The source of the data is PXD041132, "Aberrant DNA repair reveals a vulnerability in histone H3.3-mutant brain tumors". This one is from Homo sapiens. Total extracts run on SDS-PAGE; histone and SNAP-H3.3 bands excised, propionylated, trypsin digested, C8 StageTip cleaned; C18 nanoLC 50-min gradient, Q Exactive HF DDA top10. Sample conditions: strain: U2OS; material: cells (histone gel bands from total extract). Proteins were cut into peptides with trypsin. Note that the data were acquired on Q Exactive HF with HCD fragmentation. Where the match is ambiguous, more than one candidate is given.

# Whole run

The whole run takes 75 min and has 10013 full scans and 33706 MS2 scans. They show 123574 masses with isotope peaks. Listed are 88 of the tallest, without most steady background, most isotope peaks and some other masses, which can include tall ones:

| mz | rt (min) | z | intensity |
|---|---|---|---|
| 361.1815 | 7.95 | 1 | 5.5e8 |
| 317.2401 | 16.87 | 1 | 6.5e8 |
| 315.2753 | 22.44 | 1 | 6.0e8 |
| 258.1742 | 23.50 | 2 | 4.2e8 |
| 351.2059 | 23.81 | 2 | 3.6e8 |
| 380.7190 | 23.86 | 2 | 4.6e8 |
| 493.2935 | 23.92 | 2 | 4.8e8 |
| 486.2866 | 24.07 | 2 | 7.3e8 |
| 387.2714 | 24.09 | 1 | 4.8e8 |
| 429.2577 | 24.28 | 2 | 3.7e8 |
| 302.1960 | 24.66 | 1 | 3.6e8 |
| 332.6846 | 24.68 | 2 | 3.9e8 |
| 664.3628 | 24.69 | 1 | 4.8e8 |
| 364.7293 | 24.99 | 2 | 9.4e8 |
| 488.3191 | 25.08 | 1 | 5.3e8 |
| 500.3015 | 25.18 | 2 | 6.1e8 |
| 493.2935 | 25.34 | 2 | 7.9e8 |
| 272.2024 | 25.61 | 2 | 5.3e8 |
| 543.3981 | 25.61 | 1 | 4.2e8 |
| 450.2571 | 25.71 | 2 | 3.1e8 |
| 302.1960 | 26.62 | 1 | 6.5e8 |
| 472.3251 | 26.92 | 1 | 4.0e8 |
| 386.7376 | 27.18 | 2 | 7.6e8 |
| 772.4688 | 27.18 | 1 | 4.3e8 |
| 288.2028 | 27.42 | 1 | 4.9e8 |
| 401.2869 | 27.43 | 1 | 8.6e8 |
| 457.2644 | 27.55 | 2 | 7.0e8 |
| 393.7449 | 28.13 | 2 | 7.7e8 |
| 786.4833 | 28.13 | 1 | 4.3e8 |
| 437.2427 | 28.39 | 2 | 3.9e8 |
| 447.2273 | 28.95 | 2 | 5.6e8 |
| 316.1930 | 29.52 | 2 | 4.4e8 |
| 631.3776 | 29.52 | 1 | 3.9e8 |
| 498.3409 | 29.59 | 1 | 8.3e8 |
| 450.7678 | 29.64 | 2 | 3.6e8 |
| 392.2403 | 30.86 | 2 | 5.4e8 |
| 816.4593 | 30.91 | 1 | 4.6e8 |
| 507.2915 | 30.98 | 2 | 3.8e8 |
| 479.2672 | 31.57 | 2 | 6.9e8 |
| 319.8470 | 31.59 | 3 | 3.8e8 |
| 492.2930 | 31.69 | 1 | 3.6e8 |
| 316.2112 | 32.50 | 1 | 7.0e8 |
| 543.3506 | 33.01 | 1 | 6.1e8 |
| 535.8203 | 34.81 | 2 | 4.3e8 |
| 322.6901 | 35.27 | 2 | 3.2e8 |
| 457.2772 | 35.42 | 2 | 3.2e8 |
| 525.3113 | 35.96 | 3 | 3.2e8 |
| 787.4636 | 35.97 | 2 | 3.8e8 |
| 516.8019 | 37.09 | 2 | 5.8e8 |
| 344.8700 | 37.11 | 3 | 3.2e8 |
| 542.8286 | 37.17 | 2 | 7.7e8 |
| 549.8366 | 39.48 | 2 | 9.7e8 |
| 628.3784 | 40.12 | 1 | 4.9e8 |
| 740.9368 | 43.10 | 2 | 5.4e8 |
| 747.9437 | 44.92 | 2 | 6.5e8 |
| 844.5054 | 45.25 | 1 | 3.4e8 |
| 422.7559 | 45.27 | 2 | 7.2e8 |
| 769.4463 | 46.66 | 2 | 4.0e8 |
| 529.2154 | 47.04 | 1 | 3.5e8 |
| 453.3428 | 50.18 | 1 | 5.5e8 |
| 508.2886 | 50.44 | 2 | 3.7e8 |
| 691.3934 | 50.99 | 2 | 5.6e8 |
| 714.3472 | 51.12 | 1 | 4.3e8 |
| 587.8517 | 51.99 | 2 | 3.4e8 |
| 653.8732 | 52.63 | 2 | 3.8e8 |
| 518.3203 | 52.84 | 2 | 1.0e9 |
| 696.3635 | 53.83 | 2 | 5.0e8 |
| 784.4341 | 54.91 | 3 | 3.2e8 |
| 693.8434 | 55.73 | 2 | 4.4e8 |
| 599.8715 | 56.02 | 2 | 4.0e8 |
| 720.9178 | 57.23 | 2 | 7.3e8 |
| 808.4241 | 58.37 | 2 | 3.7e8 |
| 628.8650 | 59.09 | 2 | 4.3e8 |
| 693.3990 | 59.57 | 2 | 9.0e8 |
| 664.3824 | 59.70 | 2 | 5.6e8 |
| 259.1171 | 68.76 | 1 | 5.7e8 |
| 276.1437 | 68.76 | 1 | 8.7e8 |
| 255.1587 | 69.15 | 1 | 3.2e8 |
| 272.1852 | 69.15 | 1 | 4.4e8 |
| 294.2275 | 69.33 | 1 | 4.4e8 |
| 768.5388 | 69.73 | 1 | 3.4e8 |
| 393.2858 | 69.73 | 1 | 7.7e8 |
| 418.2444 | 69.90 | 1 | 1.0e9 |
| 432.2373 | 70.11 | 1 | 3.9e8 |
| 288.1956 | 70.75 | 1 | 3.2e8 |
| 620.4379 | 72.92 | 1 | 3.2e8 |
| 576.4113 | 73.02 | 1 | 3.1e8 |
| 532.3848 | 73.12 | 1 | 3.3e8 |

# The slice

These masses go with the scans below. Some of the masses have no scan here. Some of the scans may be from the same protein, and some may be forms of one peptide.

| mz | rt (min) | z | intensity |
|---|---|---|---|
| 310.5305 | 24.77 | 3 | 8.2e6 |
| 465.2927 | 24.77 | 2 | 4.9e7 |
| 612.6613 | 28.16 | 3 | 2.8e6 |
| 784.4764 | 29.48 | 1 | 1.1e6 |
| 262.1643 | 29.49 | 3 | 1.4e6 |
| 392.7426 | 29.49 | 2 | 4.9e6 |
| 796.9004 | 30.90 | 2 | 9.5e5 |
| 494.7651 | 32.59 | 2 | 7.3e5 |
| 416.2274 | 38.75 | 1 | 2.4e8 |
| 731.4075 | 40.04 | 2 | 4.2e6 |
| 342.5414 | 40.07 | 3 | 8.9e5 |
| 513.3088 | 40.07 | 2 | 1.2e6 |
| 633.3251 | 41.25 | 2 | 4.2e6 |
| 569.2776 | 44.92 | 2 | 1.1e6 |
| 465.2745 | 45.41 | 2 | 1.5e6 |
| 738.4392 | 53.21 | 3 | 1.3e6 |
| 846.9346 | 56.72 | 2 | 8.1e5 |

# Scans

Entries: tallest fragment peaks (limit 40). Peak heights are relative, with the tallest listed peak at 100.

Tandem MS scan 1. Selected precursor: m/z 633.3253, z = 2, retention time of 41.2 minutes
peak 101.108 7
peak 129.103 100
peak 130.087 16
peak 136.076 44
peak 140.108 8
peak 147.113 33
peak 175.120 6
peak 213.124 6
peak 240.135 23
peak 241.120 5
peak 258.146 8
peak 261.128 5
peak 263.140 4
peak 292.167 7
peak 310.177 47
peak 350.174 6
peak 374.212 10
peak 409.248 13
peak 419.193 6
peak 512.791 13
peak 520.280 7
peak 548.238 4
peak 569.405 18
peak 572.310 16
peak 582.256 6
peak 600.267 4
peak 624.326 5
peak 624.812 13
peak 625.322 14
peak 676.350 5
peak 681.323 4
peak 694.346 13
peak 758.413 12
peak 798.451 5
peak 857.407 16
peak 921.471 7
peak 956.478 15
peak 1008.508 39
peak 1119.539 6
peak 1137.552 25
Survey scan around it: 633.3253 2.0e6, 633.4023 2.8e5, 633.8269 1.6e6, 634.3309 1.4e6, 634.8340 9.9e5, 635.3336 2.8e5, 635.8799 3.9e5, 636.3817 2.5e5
Peak annotations:
  147.113 y1
  310.177 y2
  409.248 y3
  572.310 y4
  758.413 y6
  921.471 y7
  1008.508 y8
  1137.552 y9
  258.146 b2
  694.346 b6
  857.407 b7
  956.478 b8
  1119.539 b9
  129.103 y1-H2O
  130.087 y1-NH3
  292.167 y2-H2O
  240.135 b2-H2O
  241.120 b2-NH3
  101.108 a1
  624.326 parent-H2O++
  624.812 parent-NH3++
  263.140 VY internal
  350.174 YSV internal
  136.076 imm. Y
Ranking: {"KESYSVYVYK": "99%"}
From: Histone H2B type 1-D (H2BC5, P58876) (or a close relative)

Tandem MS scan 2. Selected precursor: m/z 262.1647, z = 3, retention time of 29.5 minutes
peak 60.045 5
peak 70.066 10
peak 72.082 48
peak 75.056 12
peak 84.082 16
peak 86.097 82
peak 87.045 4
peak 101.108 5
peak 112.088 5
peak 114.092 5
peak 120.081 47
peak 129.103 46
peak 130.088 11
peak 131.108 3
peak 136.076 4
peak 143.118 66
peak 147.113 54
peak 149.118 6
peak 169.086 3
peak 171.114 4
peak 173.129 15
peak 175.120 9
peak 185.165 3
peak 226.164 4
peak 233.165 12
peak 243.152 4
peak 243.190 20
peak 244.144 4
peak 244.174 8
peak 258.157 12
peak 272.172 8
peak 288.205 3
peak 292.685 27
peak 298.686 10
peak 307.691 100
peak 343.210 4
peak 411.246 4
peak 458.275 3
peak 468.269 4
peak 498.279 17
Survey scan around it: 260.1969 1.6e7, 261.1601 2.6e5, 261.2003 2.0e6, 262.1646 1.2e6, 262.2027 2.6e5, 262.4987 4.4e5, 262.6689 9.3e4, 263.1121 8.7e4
Peak annotations:
  175.120 y1
  272.172 y2
  258.157 y4++
  307.691 y5++
  171.114 b2
  411.246 y3-NH3
  498.279 y4-NH3
  298.686 y5-H2O++
  143.118 a2
  343.210 VSR internal
  60.045 imm. S
  70.066 imm. P
  72.082 imm. V
  86.097 imm. L/I
  112.088 imm. R-NH3
Ranking: {"GIVSRPR": "90%"}
From: Uridine 5'-monophosphate synthase (UMPS, P11172)

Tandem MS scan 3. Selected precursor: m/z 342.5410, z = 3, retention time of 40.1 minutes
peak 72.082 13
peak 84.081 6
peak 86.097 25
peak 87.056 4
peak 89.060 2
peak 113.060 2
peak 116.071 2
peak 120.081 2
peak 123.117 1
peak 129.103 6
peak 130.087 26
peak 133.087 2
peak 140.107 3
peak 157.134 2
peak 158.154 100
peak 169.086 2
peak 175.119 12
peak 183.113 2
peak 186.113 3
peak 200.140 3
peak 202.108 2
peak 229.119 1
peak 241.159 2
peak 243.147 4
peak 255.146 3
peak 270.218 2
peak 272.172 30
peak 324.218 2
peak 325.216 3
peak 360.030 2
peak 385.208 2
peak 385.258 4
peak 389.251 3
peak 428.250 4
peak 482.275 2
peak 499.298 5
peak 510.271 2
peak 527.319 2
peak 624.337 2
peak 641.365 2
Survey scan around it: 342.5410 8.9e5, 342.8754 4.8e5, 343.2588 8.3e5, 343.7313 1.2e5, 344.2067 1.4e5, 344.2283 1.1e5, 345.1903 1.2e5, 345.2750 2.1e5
Peak annotations:
  175.119 y1
  272.172 y2
  385.258 y3
  499.298 y4
  200.140 b2
  428.250 b4
  527.319 b5
  641.365 b6
  255.146 y2-NH3
  482.275 y4-NH3
  183.113 b2-NH3
  624.337 b6-NH3
  72.082 imm. V
  84.081 imm. K-NH3
  86.097 imm. L/I
  87.056 imm. N
Ranking: {"AKVEVNIPR": "99%"}
From: Protein pelota homolog (PELO, Q9BRX2)

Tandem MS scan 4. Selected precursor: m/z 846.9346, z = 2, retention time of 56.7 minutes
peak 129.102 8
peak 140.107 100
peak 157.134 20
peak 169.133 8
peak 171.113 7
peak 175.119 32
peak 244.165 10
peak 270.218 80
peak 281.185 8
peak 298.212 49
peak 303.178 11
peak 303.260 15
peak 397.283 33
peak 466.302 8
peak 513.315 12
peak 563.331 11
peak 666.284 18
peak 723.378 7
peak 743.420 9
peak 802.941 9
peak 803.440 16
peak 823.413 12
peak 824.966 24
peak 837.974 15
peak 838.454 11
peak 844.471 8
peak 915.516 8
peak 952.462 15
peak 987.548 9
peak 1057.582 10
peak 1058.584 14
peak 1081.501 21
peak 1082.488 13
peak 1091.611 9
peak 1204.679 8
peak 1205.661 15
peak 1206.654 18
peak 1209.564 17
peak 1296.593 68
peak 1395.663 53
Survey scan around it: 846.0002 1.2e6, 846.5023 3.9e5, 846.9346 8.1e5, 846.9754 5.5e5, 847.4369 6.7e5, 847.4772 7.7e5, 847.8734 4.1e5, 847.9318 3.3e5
Peak annotations:
  175.119 y1
  303.178 y2
  563.331 y4
  823.413 y6
  952.462 y7
  1081.501 y8
  1209.564 y9
  1296.593 y10
  1395.663 y11
  298.212 b2
  397.283 b3
  281.185 b2-NH3
  466.302 b4-H2O
  157.134 a1
  270.218 a2
Ranking: {"K[+56.0262]LVSQEEMEFIQR": "85%", "something unlisted": "15%"}
From: Alpha-ketoglutarate dehydrogenase component 4 (KGD4, P82909)

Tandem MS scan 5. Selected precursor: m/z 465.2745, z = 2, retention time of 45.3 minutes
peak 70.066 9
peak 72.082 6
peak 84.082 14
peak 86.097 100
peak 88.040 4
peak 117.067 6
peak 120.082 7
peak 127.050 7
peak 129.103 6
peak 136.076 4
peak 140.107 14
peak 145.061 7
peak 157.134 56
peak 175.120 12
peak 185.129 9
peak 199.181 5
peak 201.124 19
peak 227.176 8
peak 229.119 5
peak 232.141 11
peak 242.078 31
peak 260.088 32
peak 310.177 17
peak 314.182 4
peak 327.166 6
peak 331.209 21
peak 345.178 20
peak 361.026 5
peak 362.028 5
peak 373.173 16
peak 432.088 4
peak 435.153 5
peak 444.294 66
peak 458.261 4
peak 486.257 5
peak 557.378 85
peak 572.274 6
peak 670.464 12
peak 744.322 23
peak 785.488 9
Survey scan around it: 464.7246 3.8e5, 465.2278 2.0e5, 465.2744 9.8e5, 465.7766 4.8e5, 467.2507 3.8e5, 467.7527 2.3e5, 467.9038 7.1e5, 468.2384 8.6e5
Peak annotations:
  175.120 y1
  232.141 y2
  331.209 y3
  444.294 y4
  557.378 y5
  670.464 y6
  785.488 y7
  145.061 b2
  260.088 b3
  373.173 b4
  486.257 b5
  314.182 y3-NH3
  127.050 b2-H2O
  242.078 b3-H2O
  117.067 a2
  345.178 a4
  458.261 a5
  199.181 II-CO internal
  201.124 DI-CO internal
  227.176 II internal
  229.119 DI internal
  72.082 imm. V
  86.097 imm. L/I
  88.040 imm. D
Ranking: {"GSDIIIVGR": "99%"}
From: Uridine 5'-monophosphate synthase (UMPS, P11172)

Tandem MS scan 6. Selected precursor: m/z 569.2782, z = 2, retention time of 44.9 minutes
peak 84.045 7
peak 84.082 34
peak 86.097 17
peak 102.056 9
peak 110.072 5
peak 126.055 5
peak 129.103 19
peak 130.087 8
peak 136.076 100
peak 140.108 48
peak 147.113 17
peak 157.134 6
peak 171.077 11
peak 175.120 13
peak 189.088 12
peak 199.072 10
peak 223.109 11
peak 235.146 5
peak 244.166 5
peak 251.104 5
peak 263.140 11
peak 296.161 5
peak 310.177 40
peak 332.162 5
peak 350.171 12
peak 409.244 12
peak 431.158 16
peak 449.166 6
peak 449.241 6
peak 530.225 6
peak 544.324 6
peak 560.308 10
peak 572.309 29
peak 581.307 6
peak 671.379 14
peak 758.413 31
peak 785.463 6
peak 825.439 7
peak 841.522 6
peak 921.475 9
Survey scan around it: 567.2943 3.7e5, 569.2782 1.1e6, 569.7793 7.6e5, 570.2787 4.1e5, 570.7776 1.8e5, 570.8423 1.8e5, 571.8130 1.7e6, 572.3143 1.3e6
Relative to scan 1, the neutral mass is about 128.09 Da lighter. Shared peaks include that scan's y1, y2, y3, y4, y6 and y7.
Peak annotations:
  147.113 y1
  310.177 y2
  409.244 y3
  572.309 y4
  671.379 y5
  758.413 y6
  921.475 y7
  129.103 y1-H2O
  130.087 y1-NH3
  199.072 b2-H2O
  449.166 b4-H2O
  102.056 a1
  189.088 a2
  223.109 SY-CO internal
  235.146 VY-CO internal
  251.104 SY internal
  263.140 VY internal
  332.162 YSV-H2O internal
  350.171 YSV internal
  449.241 SVYV internal
  84.045 imm. E-H2O
  84.082 imm. K-NH3
  136.076 imm. Y
Ranking: {"ESYSVYVYK": "99%"}
From: Histone H2B type 1-D (H2BC5, P58876) (or a close relative)

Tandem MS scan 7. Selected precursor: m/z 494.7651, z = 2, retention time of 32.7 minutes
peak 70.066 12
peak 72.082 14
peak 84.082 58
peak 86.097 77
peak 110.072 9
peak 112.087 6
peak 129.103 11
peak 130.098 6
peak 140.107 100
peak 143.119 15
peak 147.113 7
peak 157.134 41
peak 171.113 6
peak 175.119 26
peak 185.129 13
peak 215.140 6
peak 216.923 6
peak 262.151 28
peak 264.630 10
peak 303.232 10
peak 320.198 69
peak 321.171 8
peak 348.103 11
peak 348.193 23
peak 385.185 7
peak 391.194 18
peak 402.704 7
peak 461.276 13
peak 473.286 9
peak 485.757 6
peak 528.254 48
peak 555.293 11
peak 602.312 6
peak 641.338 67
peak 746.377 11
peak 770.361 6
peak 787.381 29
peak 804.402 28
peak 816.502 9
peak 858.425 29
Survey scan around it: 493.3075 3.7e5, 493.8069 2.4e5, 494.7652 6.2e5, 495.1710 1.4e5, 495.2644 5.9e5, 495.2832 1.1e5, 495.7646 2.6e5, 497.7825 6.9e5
Peak annotations:
  175.119 y1
  262.151 y2
  391.194 y3
  528.254 y4
  264.630 y4++
  641.338 y5
  321.171 y5++
  804.402 y6
  402.704 y6++
  348.193 b2
  461.276 b3
  787.381 y6-NH3
  157.134 a1
  320.198 a2
  485.757 parent-H2O++
  86.097 imm. L/I
  110.072 imm. H
  112.087 imm. R-NH3
Ranking: {"K[+56.0262]YLHESR": "70%", "[+56.0262]-KYLHESR": "20%"}
The fragments leave the site open.
From: Nuclear transcription factor Y subunit alpha (NFYA, P23511)

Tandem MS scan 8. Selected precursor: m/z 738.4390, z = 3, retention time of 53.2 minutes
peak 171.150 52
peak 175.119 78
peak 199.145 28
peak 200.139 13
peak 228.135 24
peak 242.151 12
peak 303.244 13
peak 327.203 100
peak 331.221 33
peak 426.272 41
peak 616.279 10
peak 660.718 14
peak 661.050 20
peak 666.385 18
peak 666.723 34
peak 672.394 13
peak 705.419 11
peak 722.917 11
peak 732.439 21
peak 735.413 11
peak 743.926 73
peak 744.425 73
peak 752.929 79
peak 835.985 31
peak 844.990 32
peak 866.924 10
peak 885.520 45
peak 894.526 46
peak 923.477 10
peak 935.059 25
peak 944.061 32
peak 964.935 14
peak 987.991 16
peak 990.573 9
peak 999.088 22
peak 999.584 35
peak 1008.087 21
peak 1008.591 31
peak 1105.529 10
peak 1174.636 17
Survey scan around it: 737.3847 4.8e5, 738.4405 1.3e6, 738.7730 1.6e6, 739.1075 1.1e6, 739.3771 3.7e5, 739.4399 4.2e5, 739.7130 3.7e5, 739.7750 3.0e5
Peak annotations:
  175.119 y1
  331.221 y2
  752.929 y12++
  844.990 y13++
  894.526 y14++
  944.061 y15++
  1008.087 y16++
  672.394 y16+++
  705.419 y17+++
  199.145 b2
  327.203 b3
  426.272 b4
  743.926 y12-H2O++
  835.985 y13-H2O++
  885.520 y14-H2O++
  935.059 y15-H2O++
  999.088 y16-H2O++
  999.584 y16-NH3++
  171.150 a2
  732.439 parent-H2O+++
  200.139 VQ-CO internal
  228.135 VQ internal
  744.425 y12-H2O++ isotope
  1008.591 y16++ isotope
Ranking: {"VVQVVK[+56.0262]PHTPLIRFPDRR": "40%", "something unlisted": "60%"}
From: Alpha-ketoglutarate dehydrogenase component 4 (KGD4, P82909), if the peptide is right

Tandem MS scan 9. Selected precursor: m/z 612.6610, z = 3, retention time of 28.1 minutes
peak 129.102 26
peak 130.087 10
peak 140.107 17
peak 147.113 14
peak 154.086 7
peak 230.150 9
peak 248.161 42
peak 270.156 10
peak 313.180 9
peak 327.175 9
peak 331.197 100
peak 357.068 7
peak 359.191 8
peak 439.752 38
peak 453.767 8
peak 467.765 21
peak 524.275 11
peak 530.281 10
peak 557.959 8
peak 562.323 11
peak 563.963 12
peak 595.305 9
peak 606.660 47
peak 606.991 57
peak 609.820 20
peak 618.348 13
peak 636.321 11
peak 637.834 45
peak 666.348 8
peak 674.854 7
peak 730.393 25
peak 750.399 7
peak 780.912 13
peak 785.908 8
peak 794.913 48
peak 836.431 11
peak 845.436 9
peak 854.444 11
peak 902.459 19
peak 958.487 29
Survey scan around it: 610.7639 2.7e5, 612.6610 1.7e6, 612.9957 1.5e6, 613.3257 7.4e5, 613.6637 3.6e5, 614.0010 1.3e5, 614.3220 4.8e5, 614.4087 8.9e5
Peak annotations:
  147.113 y1
  248.161 y2
  562.323 y5
  902.459 y8
  270.156 b4++
  327.175 b5++
  750.399 b6
  467.765 b7++
  637.834 b10++
  666.348 b11++
  730.393 b12++
  794.913 b13++
  845.436 b14++
  129.102 y1-H2O
  130.087 y1-NH3
  230.150 y2-H2O
  359.191 y3-H2O
  636.321 b5-NH3
  785.908 b13-H2O++
  836.431 b14-H2O++
  606.660 parent-H2O+++
  606.991 parent-NH3+++
Ranking: {"RRPENPK[+56.0262]PQDGKETK": "60%", "RRPENPKPQDGK[+56.0262]ETK": "25%"}
The fragments leave the site open.
From: Y-box-binding protein 1 (YBX1, P67809)

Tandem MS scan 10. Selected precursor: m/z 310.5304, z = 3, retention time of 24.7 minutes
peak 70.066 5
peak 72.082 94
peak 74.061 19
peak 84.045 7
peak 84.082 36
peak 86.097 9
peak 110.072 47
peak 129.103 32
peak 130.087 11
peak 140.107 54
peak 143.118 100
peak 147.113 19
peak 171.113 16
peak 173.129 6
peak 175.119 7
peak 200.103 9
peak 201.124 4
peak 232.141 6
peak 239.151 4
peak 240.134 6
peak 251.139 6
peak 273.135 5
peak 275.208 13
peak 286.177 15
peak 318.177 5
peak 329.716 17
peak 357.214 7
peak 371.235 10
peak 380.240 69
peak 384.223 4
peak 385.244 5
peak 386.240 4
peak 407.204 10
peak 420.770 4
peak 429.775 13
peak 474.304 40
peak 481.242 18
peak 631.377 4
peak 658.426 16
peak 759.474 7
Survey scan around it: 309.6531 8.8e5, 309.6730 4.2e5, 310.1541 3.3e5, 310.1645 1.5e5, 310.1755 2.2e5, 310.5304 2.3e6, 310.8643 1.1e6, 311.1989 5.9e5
Peak annotations:
  147.113 y1
  74.061 y1++
  275.208 y2
  474.304 y4
  658.426 y5
  329.716 y5++
  759.474 y6
  380.240 y6++
  429.775 y7++
  171.113 b2
  129.103 y1-H2O
  130.087 y1-NH3
  386.240 y3-NH3
  371.235 y6-H2O++
  420.770 y7-H2O++
  143.118 a2
  173.129 VT-CO internal
  200.103 AQ internal
  201.124 VT internal
  286.177 TK[+56.0262] internal
  357.214 TK[+56.0262]A internal
  384.223 K[+56.0262]AQ internal
  385.244 VTK[+56.0262] internal
  72.082 imm. V
  84.045 imm. Q-NH3
  84.082 imm. K-NH3
Ranking: {"AVTK[+56.0262]AQKK": "90%"}
From: Histone H2B type 1-D (H2BC5, P58876) (or a close relative)

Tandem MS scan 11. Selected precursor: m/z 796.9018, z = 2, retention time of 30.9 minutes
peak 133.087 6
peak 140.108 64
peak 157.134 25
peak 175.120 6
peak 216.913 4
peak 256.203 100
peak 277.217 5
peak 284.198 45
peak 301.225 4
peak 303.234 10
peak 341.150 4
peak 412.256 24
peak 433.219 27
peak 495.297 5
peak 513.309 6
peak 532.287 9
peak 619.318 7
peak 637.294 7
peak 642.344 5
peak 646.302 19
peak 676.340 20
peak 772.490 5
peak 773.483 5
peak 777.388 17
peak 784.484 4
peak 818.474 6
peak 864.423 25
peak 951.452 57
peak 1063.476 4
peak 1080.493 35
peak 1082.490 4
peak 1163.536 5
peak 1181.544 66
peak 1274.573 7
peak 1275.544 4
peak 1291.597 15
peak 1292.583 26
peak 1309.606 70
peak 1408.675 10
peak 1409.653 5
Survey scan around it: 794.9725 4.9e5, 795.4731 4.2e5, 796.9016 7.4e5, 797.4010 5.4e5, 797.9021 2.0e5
Peak annotations:
  175.120 y1
  433.219 y4
  532.287 y5
  619.318 y6
  676.340 y7
  777.388 y8
  864.423 y9
  951.452 y10
  1080.493 y11
  1181.544 y12
  1309.606 y13
  1408.675 y14
  284.198 b2
  412.256 b3
  513.309 b4
  642.344 b5
  1063.476 y11-NH3
  1163.536 y12-H2O
  1291.597 y13-H2O
  1292.583 y13-NH3
  646.302 y13-H2O++
  495.297 b4-H2O
  157.134 a1
  256.203 a2
Ranking: {"K[+56.0262]VQTESSTGSVGSNR": "90%"}
From: Protein pelota homolog (PELO, Q9BRX2)

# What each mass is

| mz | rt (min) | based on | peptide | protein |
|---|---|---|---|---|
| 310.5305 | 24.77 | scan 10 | AVTK[+56.0262]AQKK | H2BC5 (or a close relative) |
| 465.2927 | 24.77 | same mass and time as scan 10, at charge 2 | AVTK[+56.0262]AQKK | H2BC5 (or a close relative) |
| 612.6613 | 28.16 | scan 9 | RRPENPK[+56.0262]PQDGKETK (site uncertain) | YBX1 |
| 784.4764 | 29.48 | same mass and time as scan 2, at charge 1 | GIVSRPR | UMPS |
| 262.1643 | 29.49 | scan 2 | GIVSRPR | UMPS |
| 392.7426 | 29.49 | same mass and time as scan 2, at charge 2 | GIVSRPR | UMPS |
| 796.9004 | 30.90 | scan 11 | K[+56.0262]VQTESSTGSVGSNR | PELO |
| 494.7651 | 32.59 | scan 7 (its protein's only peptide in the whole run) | K[+56.0262]YLHESR (site uncertain) | NFYA (rests on one peptide) |
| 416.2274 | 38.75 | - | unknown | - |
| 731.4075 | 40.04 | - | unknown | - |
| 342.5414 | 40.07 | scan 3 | AKVEVNIPR | PELO |
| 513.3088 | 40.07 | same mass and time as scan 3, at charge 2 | AKVEVNIPR | PELO |
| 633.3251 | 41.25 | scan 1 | KESYSVYVYK | H2BC5 (or a close relative) |
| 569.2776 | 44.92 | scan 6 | ESYSVYVYK | H2BC5 (or a close relative) |
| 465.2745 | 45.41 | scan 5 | GSDIIIVGR | UMPS |
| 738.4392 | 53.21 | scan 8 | VVQVVK[+56.0262]PHTPLIRFPDRR (only a guess) | KGD4, if the peptide is right |
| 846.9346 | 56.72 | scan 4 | K[+56.0262]LVSQEEMEFIQR | KGD4 |

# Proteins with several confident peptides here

- Scans 1, 6 and 10: 3 peptides of Histone H2B type 1-D (H2BC5, P58876). These scans cover residues 18-25 and 35-44 of its 126 residues. Each could also come from a close relative.
- Scans 2 and 5: 2 peptides of Uridine 5'-monophosphate synthase (UMPS, P11172). These scans cover residues 42-48 and 443-451 of its 480 residues.
- Scans 3 and 11: 2 peptides of Protein pelota homolog (PELO, Q9BRX2). These scans cover residues 46-60 and 161-169 of its 385 residues.